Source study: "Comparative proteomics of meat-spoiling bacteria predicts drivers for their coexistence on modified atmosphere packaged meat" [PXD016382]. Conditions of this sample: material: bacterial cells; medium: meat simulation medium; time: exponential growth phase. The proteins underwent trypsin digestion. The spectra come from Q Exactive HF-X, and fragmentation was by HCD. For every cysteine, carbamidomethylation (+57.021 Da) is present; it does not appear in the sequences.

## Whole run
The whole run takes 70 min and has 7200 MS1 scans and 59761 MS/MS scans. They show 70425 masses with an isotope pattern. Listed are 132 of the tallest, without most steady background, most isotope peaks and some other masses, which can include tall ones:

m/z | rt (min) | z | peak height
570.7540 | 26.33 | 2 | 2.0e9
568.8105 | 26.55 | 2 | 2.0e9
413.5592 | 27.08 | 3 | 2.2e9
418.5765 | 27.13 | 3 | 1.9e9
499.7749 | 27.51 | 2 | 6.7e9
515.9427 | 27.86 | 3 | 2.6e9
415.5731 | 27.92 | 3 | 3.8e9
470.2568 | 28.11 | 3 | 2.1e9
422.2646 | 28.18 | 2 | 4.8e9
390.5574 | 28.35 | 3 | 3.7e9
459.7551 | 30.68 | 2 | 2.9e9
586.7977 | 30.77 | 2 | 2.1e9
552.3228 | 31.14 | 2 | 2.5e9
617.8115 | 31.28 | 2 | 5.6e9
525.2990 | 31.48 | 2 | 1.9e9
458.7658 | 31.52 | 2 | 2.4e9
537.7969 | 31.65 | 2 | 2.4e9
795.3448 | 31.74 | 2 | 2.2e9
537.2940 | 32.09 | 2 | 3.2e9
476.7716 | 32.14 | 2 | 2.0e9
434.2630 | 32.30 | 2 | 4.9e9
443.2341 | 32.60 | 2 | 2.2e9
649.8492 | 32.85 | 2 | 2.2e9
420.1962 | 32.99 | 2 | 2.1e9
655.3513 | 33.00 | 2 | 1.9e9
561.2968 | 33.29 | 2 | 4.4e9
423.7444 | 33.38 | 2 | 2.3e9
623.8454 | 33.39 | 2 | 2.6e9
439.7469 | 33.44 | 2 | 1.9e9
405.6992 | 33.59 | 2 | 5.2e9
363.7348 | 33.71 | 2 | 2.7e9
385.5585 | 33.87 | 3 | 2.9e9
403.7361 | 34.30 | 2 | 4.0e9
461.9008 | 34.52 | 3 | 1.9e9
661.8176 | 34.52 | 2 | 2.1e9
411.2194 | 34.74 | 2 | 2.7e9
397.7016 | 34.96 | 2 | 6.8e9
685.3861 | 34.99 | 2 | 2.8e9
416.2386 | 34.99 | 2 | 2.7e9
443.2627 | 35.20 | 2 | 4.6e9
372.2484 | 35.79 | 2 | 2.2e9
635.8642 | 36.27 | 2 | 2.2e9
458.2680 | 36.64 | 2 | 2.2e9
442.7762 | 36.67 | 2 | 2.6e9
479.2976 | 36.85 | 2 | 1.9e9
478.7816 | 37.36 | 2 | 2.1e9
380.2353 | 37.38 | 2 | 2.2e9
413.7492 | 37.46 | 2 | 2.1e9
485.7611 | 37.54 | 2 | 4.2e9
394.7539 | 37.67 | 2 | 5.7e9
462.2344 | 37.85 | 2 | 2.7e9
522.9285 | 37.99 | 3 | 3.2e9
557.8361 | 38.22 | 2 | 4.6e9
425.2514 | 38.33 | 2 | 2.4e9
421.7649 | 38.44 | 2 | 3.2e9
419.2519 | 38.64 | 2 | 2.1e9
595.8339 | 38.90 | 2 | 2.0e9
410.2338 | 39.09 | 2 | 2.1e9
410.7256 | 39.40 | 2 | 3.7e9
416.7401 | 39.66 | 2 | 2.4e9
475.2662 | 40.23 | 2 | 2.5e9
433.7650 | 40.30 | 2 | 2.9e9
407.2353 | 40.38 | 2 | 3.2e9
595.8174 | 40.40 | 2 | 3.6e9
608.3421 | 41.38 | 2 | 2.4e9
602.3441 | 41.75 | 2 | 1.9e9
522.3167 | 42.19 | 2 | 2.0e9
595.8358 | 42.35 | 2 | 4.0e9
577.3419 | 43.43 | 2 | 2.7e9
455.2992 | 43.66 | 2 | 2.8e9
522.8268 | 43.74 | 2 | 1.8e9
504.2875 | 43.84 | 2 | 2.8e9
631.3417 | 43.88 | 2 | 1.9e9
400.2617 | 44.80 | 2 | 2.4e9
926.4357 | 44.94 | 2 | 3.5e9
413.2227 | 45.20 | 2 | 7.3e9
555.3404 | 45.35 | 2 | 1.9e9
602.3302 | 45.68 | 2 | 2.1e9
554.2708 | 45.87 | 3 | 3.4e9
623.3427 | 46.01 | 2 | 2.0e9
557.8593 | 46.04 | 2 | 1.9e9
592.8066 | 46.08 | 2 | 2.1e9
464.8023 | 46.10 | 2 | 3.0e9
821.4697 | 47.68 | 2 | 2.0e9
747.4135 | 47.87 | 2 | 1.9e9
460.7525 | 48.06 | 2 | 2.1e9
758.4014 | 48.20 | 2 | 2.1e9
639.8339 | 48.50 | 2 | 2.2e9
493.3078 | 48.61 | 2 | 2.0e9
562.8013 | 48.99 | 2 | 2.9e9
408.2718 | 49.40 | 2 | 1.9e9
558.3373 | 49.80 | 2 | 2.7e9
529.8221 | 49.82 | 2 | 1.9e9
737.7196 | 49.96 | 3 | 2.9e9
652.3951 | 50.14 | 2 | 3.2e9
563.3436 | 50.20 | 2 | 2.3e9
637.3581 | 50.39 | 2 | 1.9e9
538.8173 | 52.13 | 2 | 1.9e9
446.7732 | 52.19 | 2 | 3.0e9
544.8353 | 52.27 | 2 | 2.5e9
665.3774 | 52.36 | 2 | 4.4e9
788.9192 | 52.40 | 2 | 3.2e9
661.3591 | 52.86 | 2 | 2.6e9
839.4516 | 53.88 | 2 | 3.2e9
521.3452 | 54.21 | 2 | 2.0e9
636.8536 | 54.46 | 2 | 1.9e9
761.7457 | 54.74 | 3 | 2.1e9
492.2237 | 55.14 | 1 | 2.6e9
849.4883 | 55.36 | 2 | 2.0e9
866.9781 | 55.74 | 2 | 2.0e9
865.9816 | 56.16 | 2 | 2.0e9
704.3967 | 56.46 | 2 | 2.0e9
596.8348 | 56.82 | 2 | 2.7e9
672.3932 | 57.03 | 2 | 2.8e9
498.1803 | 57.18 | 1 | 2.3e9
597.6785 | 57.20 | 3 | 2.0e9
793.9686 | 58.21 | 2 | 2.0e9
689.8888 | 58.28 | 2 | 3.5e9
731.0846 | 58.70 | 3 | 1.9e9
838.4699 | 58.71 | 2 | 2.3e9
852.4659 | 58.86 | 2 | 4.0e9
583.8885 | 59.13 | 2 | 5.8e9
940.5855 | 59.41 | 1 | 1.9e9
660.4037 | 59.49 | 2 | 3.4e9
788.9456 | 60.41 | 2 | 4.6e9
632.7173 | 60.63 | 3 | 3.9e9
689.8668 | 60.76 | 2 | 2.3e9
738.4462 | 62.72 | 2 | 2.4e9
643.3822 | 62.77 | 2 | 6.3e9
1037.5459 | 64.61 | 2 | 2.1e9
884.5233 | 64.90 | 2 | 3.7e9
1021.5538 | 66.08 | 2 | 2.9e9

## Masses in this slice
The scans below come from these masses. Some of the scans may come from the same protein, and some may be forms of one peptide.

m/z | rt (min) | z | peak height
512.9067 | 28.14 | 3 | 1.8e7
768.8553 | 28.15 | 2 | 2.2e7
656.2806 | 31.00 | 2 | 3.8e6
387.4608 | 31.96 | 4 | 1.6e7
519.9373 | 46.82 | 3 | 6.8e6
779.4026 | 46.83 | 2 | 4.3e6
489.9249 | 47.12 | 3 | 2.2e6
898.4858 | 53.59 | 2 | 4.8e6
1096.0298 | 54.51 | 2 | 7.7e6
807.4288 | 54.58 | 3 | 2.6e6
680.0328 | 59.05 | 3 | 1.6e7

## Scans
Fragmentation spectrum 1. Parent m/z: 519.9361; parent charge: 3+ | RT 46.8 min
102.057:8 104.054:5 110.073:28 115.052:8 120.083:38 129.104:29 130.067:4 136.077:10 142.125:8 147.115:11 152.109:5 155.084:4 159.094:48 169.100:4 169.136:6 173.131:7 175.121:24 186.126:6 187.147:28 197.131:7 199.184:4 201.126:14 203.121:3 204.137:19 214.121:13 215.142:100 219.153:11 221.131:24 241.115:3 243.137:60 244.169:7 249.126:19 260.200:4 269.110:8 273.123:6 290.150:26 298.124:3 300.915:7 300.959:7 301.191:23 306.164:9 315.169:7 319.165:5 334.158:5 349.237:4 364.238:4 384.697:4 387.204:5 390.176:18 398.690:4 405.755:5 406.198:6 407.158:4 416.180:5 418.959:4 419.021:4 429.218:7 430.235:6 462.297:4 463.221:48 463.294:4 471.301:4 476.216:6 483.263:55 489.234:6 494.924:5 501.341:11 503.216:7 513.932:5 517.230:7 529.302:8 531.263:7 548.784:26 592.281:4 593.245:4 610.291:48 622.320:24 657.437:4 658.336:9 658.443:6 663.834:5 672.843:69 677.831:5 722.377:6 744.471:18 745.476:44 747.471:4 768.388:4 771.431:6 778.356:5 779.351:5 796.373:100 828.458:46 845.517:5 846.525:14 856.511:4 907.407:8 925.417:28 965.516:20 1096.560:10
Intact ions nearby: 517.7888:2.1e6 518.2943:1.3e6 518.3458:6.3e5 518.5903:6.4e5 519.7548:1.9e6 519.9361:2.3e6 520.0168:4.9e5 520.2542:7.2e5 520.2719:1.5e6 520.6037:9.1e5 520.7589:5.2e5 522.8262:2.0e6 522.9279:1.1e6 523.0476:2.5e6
Matched peaks: {"672.843": "y12(2+)", "483.263": "y9(2+)", "828.458": "y8", "120.083": "imm F", "129.104": "y1-H2O", "110.073": "imm H", "548.784": "y10(2+)", "622.320": "y11(2+)", "301.191": "y3", "965.516": "y9", "214.121": "b3", "147.115": "y1", "1096.560": "y10", "115.052": "b2", "529.302": "y5", "102.057": "imm E", "517.230": "int(TFMH)", "315.169": "b4", "244.169": "y2", "771.431": "y7", "722.377": "y13(2+)", "430.235": "y4", "186.126": "a3", "513.932": "precursor-H2O(3+)", "663.834": "y12-H2O(2+)", "104.054": "imm M", "416.180": "int(FMH)"}
ID: GGVTFMHGLEVEGPK
ID confidence: 0.99
Source protein: Acyl esterase (CNY62_05980, A0A1D2M052)

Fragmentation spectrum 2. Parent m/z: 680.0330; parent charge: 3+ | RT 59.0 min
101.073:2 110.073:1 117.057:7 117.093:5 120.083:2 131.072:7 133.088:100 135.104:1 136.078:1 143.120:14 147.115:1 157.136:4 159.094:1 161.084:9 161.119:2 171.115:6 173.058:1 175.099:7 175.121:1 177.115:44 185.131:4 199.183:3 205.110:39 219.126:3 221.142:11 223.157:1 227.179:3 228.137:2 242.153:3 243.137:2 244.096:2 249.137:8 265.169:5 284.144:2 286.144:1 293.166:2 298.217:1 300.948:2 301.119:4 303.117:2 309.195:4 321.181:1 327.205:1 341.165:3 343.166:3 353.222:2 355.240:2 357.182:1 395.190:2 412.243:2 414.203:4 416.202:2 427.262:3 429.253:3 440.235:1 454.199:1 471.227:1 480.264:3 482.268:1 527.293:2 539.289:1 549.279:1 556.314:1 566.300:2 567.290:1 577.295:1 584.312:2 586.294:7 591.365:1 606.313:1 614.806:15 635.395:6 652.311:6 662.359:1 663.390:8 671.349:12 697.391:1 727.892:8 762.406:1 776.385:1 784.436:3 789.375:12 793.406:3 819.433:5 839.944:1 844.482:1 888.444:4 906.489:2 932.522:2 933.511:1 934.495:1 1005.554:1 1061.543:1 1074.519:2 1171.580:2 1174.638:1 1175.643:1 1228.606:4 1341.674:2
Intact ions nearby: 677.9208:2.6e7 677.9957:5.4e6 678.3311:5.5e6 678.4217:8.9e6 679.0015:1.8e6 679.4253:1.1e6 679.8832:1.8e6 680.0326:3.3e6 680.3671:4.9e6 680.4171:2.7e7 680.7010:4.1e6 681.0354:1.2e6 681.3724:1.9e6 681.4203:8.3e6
Matched peaks: {"614.806": "y11(2+)", "143.120": "a2", "671.349": "y12(2+)", "789.375": "y7", "727.892": "y13(2+)", "586.294": "y10(2+)", "171.115": "b2", "652.311": "y6", "301.119": "int(GDQ)", "1228.606": "y11", "414.203": "int(LGDQ)", "888.444": "y8", "343.166": "b4", "341.165": "int(GPW)", "480.264": "y4", "784.436": "y14(2+)", "584.312": "b6", "395.190": "y7(2+)", "101.073": "imm Q", "355.240": "int(QLI)", "228.137": "b3", "1171.580": "y10", "566.300": "b6-H2O", "120.083": "imm F", "1341.674": "y12", "1074.519": "y9", "357.182": "int(DQL)", "556.314": "a6", "471.227": "b5", "697.391": "b7", "286.144": "int(LGD)", "577.295": "y10-H2O(2+)", "454.199": "b5-NH3", "159.094": "imm W", "567.290": "b6-NH3", "440.235": "int(GPWV)", "175.121": "y1", "934.495": "y17(2+)", "839.944": "y15-NH3(2+)", "110.073": "imm H"}
ID: GLGDQLIIGPWVHGDFSAR
ID confidence: 0.99
Source protein: Acyl esterase (CNY62_05980, A0A1D2M052)
Likely co-fragmented peptide: AILELGGVADVSSK (2+, m/z 679.89): y1 147.115, b2 185.131, b3 298.217, y3 321.181, b4 427.262, y8 762.406, y9 819.433, y10 932.522

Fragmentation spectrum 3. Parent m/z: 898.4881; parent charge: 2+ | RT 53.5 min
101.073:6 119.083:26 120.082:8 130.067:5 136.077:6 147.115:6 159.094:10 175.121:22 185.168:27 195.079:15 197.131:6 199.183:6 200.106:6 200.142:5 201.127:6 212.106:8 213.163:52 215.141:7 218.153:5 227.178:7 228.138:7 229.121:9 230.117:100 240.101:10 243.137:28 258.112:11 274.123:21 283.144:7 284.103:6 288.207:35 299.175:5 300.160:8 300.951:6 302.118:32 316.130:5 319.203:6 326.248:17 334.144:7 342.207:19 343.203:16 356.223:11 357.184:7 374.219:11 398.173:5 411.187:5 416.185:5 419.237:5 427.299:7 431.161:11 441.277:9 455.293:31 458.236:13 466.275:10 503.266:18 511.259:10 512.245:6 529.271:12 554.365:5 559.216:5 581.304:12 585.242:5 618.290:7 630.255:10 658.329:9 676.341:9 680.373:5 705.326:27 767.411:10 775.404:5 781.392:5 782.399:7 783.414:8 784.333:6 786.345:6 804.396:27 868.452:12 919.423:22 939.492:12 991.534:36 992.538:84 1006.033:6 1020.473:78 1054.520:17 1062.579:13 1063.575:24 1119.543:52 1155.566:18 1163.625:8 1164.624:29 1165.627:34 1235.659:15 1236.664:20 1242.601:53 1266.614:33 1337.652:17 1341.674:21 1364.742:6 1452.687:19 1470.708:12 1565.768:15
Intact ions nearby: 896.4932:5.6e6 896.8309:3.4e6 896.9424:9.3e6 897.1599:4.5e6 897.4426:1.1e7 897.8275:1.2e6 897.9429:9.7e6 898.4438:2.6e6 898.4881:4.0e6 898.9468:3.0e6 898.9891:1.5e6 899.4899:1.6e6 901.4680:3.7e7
Matched peaks: {"1242.601": "y12", "213.163": "b2", "455.293": "b4", "185.168": "a2", "1341.674": "y13", "342.207": "int(LEV)", "1155.566": "y11", "326.248": "b3", "1054.520": "y10", "868.452": "y8", "581.304": "y5", "1470.708": "y14", "939.492": "y9", "356.223": "int(LLE)", "767.411": "y7", "466.275": "y4", "120.082": "imm F", "427.299": "a4", "147.115": "y1", "201.127": "y2-NH3", "319.203": "y3", "200.142": "y2-H2O", "680.373": "y6", "554.365": "b5", "218.153": "y2"}
ID: VLLEVSTDATSVDFTAK
ID confidence: 0.90
Source protein: Acyl esterase (CNY62_05980, A0A1D2M052)
Likely co-fragmented peptide: DWEQATAPLSQYDIR (2+, m/z 896.94): y1 175.121, y2 288.207, b2 302.118, b3 431.161, y6 781.392, y8 991.534, y9 1062.579, y10 1163.625

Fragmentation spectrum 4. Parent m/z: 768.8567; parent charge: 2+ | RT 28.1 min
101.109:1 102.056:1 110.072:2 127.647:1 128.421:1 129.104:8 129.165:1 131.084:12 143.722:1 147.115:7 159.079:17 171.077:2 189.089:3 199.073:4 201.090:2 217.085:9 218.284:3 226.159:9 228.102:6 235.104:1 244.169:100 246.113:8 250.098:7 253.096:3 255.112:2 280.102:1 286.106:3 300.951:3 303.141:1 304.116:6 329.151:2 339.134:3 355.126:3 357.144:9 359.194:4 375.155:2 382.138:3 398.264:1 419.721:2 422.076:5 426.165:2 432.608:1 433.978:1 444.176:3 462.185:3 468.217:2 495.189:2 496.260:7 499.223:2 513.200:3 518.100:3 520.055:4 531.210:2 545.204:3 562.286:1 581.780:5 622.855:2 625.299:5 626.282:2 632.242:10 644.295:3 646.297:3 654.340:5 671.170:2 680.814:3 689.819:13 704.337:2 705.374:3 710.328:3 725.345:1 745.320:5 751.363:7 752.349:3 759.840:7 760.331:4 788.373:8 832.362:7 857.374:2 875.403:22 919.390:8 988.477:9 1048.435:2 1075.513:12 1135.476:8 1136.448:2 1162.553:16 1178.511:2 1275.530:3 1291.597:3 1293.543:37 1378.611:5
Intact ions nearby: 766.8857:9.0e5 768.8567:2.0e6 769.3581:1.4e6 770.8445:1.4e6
Matched peaks: {"244.169": "y2", "1293.543": "b12", "875.403": "y7", "159.079": "b2", "1162.553": "y10", "689.819": "y12(2+)", "1075.513": "y9", "131.084": "a2", "357.144": "b4-H2O", "988.477": "y8", "217.085": "int(SE)", "226.159": "y2-H2O", "129.104": "y1-H2O", "788.373": "y6", "246.113": "b3", "496.260": "y4", "759.840": "precursor-H2O(2+)", "147.115": "y1", "228.102": "b3-H2O", "304.116": "int(SES)", "625.299": "y5", "581.780": "y10(2+)", "1378.611": "y12", "199.073": "int(SE-H2O)", "760.331": "precursor-NH3(2+)", "359.194": "y3", "253.096": "int(HD)", "1275.530": "b12-H2O", "444.176": "b5-H2O", "286.106": "int(SES-H2O)", "545.204": "int(YEHD)", "189.089": "int(SE-CO)", "462.185": "b5", "646.297": "y11(2+)", "680.814": "y12-H2O(2+)", "1291.597": "y11", "644.295": "b7-H2O", "382.138": "int(EHD)", "375.155": "b4", "531.210": "b6-H2O", "1178.511": "b11", "110.072": "imm H", "857.374": "y7-H2O", "101.109": "imm K", "725.345": "y13(2+)", "102.056": "imm E"}
ID: SASESSLSYEHDPK
ID confidence: 0.99
Source protein: Acyl esterase (CNY62_05980, A0A1D2M052)

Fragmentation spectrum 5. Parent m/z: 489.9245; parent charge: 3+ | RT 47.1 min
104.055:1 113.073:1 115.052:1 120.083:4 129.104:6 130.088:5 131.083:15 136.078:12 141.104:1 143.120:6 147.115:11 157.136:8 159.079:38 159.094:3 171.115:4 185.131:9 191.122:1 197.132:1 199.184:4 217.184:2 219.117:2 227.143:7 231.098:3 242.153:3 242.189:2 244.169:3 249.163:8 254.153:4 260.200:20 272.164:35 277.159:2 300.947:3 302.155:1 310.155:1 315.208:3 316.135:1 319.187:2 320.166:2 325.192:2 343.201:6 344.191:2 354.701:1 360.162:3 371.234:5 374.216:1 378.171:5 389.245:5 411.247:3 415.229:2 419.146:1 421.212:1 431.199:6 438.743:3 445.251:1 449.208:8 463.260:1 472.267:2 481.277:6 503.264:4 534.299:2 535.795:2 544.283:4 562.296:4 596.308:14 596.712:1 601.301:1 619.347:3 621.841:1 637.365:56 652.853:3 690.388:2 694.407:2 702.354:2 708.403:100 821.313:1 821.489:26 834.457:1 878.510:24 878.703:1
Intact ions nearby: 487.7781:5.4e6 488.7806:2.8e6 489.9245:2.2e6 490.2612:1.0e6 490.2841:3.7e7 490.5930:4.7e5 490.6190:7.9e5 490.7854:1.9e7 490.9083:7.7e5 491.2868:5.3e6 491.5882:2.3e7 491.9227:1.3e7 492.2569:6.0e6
Matched peaks: {"596.308": "y9(2+)", "136.078": "imm Y", "249.163": "a2", "503.264": "y8(2+)", "159.094": "imm W", "411.247": "y3-NH3", "652.853": "y10(2+)", "438.743": "y7(2+)", "277.159": "b2"}
ID: YLWEYVEGRPR
ID confidence: 0.90
Source protein: DNA-3-methyladenine glycosylase (BTBSAS_110034, A0A1D2JX38)

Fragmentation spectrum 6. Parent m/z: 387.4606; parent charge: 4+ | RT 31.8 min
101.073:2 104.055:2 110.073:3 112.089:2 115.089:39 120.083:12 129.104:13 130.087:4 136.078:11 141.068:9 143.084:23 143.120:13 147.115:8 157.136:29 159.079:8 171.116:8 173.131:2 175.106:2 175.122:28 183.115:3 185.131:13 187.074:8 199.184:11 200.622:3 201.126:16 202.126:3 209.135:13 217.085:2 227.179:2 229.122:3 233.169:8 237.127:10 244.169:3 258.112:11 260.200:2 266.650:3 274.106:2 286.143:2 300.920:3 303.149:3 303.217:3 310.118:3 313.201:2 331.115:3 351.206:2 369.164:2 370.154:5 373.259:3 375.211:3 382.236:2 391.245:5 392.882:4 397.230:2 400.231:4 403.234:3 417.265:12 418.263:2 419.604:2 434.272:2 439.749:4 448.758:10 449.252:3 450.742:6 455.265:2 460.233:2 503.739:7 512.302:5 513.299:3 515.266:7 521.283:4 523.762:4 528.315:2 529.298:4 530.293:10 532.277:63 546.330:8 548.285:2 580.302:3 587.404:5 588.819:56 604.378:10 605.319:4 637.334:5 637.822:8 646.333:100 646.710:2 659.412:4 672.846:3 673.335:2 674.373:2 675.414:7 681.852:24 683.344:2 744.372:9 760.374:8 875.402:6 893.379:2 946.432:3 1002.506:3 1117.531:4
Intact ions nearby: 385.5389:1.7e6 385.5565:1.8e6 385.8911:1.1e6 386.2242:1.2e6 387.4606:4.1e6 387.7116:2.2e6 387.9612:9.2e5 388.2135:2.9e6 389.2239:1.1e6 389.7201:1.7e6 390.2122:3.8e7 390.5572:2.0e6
Matched peaks: {"646.333": "y10(2+)", "532.277": "y8(2+)", "588.819": "y9(2+)", "115.089": "int(AA-CO)", "157.136": "a2", "175.122": "y1", "681.852": "y11(2+)", "143.084": "int(AA)", "201.126": "int(DI-CO)", "209.135": "y3(2+)", "185.131": "b2", "417.265": "y3", "136.078": "imm Y", "258.112": "int(AAD)", "744.372": "y6", "637.822": "y10-NH3(2+)", "187.074": "int(AD)", "159.079": "int(AD-CO)", "515.266": "y4-NH3", "450.742": "y7(2+)", "637.334": "y10-H2O(2+)", "392.882": "y9(3+)", "523.762": "y8-NH3(2+)", "303.217": "y2", "580.302": "y9-NH3(2+)", "672.846": "y11-H2O(2+)", "229.122": "int(DI)", "200.622": "y3-NH3(2+)", "266.650": "y4(2+)", "673.335": "y11-NH3(2+)", "112.089": "imm R-NH3"}
ID: LAADIYRPDDNKR
ID confidence: 0.99
Source protein: Acyl esterase (CNY62_05980, A0A1D2M052)

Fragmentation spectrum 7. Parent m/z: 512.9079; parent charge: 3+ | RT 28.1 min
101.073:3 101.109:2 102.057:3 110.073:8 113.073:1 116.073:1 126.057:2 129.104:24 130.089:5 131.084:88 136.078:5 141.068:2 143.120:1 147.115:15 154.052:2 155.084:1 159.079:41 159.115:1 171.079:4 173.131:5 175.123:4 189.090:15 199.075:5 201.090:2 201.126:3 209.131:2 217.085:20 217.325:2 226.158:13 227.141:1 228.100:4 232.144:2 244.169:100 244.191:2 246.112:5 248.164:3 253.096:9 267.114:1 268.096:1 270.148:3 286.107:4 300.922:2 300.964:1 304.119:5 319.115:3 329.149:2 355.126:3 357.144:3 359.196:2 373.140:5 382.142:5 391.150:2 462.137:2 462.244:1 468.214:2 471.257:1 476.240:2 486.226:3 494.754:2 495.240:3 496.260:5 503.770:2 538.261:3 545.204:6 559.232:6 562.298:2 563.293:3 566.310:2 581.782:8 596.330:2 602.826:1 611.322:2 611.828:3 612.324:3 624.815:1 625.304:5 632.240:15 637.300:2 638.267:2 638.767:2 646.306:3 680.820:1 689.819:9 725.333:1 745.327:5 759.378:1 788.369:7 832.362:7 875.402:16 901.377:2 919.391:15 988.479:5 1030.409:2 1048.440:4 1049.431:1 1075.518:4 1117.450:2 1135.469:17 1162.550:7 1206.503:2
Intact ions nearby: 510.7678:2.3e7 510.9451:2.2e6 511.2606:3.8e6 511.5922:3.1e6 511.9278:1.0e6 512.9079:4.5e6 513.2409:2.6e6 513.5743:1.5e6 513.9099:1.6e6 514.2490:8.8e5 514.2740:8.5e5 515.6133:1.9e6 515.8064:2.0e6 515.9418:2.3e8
The same neutral mass as scan 4, at another charge and at about the same time. The peaks in common include scan 4's y7, y8, y9, y10, y10(2+), y11(2+), y12(2+) and y13(2+).
Matched peaks: {"244.169": "y2", "131.084": "a2", "159.079": "b2", "129.104": "y1-H2O", "217.085": "int(SE)", "875.402": "y7", "147.115": "y1", "189.090": "int(SE-CO)", "226.158": "y2-H2O", "689.819": "y12(2+)", "253.096": "int(HD)", "110.073": "imm H", "581.782": "y10(2+)", "1162.550": "y10", "788.369": "y6", "545.204": "int(YEHD)", "130.089": "y1-NH3", "625.304": "y5", "136.078": "imm Y", "304.119": "int(SES)", "199.075": "int(SE-H2O)", "988.479": "y8", "173.131": "int(SL-CO)", "382.142": "int(EHD)", "246.112": "b3", "496.260": "y4", "286.107": "int(SES-H2O)", "1075.518": "y9", "228.100": "b3-H2O", "646.306": "y11(2+)", "102.057": "imm E", "357.144": "b4-H2O", "538.261": "y9(2+)", "201.126": "int(SL)", "359.196": "y3", "101.109": "imm K", "637.300": "y11-H2O(2+)", "638.767": "b12-H2O(2+) 13C", "391.150": "int(SESS)", "638.267": "b12-H2O(2+)", "141.068": "b2-H2O", "267.114": "int(EH)", "725.333": "y13(2+)", "680.820": "y12-H2O(2+)", "227.141": "y2-NH3"}
ID: SASESSLSYEHDPK
ID confidence: 0.99
Source protein: Acyl esterase (CNY62_05980, A0A1D2M052)

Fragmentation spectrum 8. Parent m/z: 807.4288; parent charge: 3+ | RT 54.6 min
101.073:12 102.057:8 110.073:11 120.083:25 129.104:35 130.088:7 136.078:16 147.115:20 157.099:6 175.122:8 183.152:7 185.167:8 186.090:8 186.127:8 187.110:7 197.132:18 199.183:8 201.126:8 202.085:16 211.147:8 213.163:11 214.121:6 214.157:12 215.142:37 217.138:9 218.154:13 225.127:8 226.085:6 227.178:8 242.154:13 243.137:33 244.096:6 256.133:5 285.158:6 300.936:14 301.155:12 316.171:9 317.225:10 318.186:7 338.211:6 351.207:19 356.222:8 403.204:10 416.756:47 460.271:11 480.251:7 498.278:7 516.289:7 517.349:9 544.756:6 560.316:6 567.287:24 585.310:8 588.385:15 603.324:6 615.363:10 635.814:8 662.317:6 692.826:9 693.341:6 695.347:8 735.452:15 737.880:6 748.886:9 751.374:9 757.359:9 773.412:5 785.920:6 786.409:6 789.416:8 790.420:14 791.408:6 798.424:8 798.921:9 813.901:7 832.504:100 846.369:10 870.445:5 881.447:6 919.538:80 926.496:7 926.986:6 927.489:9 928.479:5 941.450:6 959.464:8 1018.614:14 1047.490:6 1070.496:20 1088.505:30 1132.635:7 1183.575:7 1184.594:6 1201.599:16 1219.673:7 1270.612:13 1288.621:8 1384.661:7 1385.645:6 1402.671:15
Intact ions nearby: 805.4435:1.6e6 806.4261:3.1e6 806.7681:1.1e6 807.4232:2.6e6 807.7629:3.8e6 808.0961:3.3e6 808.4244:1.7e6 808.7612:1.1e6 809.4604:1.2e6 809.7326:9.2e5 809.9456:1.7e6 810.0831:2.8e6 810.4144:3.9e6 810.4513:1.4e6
Matched peaks: {"832.504": "y8", "919.538": "y9", "416.756": "y8(2+)", "215.142": "a2", "129.104": "y1-H2O", "243.137": "b2", "1088.505": "b9", "120.083": "imm F", "147.115": "y1", "1070.496": "b9-H2O", "202.085": "int(SN)", "136.078": "imm Y", "1201.599": "b10", "735.452": "y7", "588.385": "y6", "1402.671": "b12", "1018.614": "y10", "1270.612": "b11-H2O", "218.154": "y2", "301.155": "int(SNV)", "213.163": "int(IV)", "110.073": "imm H", "460.271": "y9(2+)", "317.225": "y3", "403.204": "int(SPFA)", "615.363": "int(PFASIV)", "316.171": "int(PFA)", "517.349": "y5", "751.374": "b13(2+)", "692.826": "b12-H2O(2+)", "227.178": "int(II)", "186.127": "int(NV-CO)", "185.167": "int(IV-CO)", "102.057": "a1", "225.127": "b2-H2O", "199.183": "int(II-CO)", "201.126": "y2-NH3", "356.222": "b3", "959.464": "b8", "635.814": "b11-H2O(2+)", "1288.621": "b11", "187.110": "int(VS)", "1384.661": "b12-H2O", "130.088": "y1-NH3", "1219.673": "y12", "1183.575": "b10-H2O", "516.289": "int(PFASI)", "338.211": "b3-H2O", "941.450": "b8-H2O", "214.121": "int(NV)", "544.756": "b9(2+)", "1385.645": "b12-NH3"}
ID: EIIYTHSDEISNVSPFASIVAK
ID confidence: 0.99
Source protein: DNA-3-methyladenine glycosylase (BTBSAS_110034, A0A1D2JX38)

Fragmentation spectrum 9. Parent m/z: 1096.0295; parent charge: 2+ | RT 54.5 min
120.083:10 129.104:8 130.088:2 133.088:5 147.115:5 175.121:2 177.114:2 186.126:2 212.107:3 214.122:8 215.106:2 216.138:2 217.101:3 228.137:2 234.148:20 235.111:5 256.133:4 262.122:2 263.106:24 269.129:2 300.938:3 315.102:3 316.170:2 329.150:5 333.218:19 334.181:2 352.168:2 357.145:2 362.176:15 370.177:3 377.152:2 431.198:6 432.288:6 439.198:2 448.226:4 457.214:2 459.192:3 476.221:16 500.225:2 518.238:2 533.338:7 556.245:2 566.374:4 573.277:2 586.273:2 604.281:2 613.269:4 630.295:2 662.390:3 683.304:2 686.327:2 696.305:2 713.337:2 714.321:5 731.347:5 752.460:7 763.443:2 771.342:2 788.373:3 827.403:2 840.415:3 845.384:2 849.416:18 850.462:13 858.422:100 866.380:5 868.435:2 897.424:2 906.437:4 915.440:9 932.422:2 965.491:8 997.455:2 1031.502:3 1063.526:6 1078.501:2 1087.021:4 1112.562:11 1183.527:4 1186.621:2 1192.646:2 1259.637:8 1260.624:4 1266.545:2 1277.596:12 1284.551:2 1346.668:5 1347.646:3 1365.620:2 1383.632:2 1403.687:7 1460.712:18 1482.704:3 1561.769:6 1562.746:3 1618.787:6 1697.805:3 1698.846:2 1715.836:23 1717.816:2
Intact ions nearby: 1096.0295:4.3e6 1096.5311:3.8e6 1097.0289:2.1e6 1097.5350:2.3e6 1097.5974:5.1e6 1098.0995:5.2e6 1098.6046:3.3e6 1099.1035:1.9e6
Matched peaks: {"858.422": "y17(2+)", "263.106": "b2", "1715.836": "y17", "234.148": "y2", "333.218": "y3", "1460.712": "y14", "849.416": "y17-H2O(2+)", "476.221": "b4", "362.176": "b3", "850.462": "y8", "1112.562": "y10", "120.083": "imm F", "915.440": "y18(2+)", "965.491": "y9", "214.122": "int(VN)", "1259.637": "y11", "129.104": "y1-H2O", "533.338": "y5", "1403.687": "y13", "432.288": "y4", "1561.769": "y15", "1618.787": "y16", "714.321": "b7-NH3", "329.150": "int(DVN)", "235.111": "a2", "1346.668": "y12", "147.115": "y1", "731.347": "b7", "613.269": "b6-NH3", "906.437": "y18-H2O(2+)", "1087.021": "precursor-H2O(2+)", "256.133": "int(PGT)", "448.226": "a4", "370.177": "int(NPGT)", "459.192": "b4-NH3", "788.373": "b8", "212.107": "int(NP)", "771.342": "b8-NH3", "556.245": "b5-NH3", "186.126": "int(VN-CO)", "216.138": "y2-H2O", "573.277": "b5", "334.181": "a3", "713.337": "b7-H2O", "457.214": "int(PGTGGS)", "845.384": "b9", "630.295": "b6", "130.088": "y1-NH3", "215.106": "int(DV)", "269.129": "int(NPG)", "932.422": "b10"}
ID: FDVNPGTGGSFFDSTETVVSK
ID confidence: 0.99
Source protein: Acyl esterase (CNY62_05980, A0A1D2M052)

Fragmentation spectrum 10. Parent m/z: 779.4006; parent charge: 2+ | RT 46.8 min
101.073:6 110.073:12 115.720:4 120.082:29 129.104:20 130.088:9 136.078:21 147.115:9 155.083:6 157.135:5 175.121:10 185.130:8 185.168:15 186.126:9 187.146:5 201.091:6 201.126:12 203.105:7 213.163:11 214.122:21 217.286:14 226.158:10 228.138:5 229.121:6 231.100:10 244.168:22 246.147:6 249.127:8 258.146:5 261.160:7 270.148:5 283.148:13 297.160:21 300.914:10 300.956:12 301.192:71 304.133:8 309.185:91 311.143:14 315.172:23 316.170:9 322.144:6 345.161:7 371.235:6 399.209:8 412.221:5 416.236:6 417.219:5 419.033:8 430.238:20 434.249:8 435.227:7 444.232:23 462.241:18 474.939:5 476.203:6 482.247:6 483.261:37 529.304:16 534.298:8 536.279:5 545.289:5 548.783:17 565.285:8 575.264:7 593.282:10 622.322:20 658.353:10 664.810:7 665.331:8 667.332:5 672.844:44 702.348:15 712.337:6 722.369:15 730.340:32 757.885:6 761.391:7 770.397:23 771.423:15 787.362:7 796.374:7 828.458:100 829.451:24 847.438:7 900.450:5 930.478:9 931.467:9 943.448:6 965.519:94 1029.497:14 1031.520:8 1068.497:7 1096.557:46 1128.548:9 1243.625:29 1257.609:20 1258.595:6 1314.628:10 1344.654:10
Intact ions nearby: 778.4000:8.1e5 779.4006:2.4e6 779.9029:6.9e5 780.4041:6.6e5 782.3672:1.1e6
The same neutral mass as scan 1, at another charge and at about the same time. Shared peaks include that scan's y8, y9, y9(2+), y10, y10(2+), y11(2+), y12(2+) and y13(2+).
Matched peaks: {"828.458": "y8", "965.519": "y9", "301.192": "y3", "1096.557": "y10", "672.844": "y12(2+)", "483.261": "y9(2+)", "730.340": "b7", "1243.625": "y11", "120.082": "imm F", "315.172": "b4", "444.232": "b5-H2O", "770.397": "precursor-H2O(2+)", "244.168": "y2", "297.160": "b4-H2O", "214.122": "b3", "430.238": "y4", "129.104": "y1-H2O", "1257.609": "b12", "622.322": "y11(2+)", "462.241": "b5", "548.783": "y10(2+)", "529.304": "y5", "702.348": "a7", "771.423": "y7", "722.369": "y13(2+)", "1029.497": "b10", "201.126": "int(VT)", "110.073": "imm H", "226.158": "y2-H2O", "593.282": "b6", "1314.628": "b13", "658.353": "y6", "1128.548": "b11", "147.115": "y1", "130.088": "y1-NH3", "186.126": "a3", "565.285": "a6", "249.127": "int(TF)", "787.362": "b8", "575.264": "b6-H2O", "229.121": "int(EV)", "712.337": "b7-H2O", "155.083": "int(GP)", "412.221": "y4-H2O", "258.146": "int(GVT)", "900.450": "b9"}
ID: GGVTFMHGLEVEGPK
ID confidence: 0.99
Source protein: Acyl esterase (CNY62_05980, A0A1D2M052)

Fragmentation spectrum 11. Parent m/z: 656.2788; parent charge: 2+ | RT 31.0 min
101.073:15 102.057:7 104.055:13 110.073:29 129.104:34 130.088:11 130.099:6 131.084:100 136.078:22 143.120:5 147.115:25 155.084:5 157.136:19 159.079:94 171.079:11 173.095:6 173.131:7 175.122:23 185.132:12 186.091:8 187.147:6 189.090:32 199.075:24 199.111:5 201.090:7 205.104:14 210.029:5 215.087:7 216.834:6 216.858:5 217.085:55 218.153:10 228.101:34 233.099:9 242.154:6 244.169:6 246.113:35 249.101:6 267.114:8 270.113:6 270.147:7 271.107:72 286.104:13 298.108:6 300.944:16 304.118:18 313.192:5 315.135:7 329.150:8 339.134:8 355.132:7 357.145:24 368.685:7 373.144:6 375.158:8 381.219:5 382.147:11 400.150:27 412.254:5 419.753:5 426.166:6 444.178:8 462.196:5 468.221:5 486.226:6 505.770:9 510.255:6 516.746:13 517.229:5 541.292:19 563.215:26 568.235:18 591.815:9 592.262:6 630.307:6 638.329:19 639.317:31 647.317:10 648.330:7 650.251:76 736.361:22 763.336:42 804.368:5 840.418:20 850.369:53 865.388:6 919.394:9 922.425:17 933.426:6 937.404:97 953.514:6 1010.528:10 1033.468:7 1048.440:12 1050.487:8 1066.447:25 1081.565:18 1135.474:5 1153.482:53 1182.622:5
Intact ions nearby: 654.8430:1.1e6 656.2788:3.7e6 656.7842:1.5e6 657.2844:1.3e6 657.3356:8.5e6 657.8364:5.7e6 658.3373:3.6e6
Against scan 4, this peptide measures about 225.16 Da lighter. Shared peaks include that scan's b2, b3 and b4. Shifted by that mass: scan 4's y4 to 271.107 (y2 here), y5 to 400.150 (y3 here), y6 to 563.215 (y4 here), y7 to 650.251 (y5 here), y8 to 763.336 (y6 here).
Matched peaks: {"131.084": "a2", "937.404": "y8", "159.079": "b2", "650.251": "y5", "271.107": "y2", "217.085": "int(SE)", "850.369": "y7", "1153.482": "y10", "763.336": "y6", "246.113": "b3", "228.101": "b3-H2O", "189.090": "int(SE-CO)", "110.073": "imm H", "400.150": "y3", "563.215": "y4", "1066.447": "y9", "357.145": "b4-H2O", "199.075": "int(SE-H2O)", "136.078": "imm Y", "304.118": "int(SES)", "568.235": "y10-H2O(2+)", "1048.440": "y9-H2O", "919.394": "y8-H2O", "444.178": "b5-H2O", "267.114": "int(EH)", "375.158": "b4", "102.057": "imm E", "249.101": "int(EH-H2O)", "1135.474": "y10-H2O"}
ID: SASESSLSYEHD
ID confidence: 0.99
Source protein: Acyl esterase (CNY62_05980, A0A1D2M052)

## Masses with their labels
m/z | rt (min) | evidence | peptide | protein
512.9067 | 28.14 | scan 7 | SASESSLSYEHDPK | Acyl esterase (A0A1D2M052)
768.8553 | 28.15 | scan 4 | SASESSLSYEHDPK | Acyl esterase (A0A1D2M052)
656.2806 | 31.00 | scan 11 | SASESSLSYEHD | Acyl esterase (A0A1D2M052)
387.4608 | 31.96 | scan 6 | LAADIYRPDDNKR | Acyl esterase (A0A1D2M052)
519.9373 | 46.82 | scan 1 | GGVTFMHGLEVEGPK | Acyl esterase (A0A1D2M052)
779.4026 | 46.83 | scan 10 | GGVTFMHGLEVEGPK | Acyl esterase (A0A1D2M052)
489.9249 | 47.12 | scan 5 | YLWEYVEGRPR | DNA-3-methyladenine glycosylase (A0A1D2JX38)
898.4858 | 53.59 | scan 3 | VLLEVSTDATSVDFTAK | Acyl esterase (A0A1D2M052)
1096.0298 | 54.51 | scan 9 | FDVNPGTGGSFFDSTETVVSK | Acyl esterase (A0A1D2M052)
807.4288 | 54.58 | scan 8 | EIIYTHSDEISNVSPFASIVAK | DNA-3-methyladenine glycosylase (A0A1D2JX38)
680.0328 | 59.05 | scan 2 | GLGDQLIIGPWVHGDFSAR | Acyl esterase (A0A1D2M052)

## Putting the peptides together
- Scans 1, 2, 3, 4, 6, 7, 9, 10 and 11: 7 peptides of Acyl esterase (CNY62_05980, A0A1D2M052). These scans cover residues 19-31, 271-289, 364-377, 384-398, 429-445 and 505-525 of its 545 residues.
- Scans 5 and 8: 2 peptides of DNA-3-methyladenine glycosylase (BTBSAS_110034, A0A1D2JX38). These scans cover residues 108-140 of its 172 residues.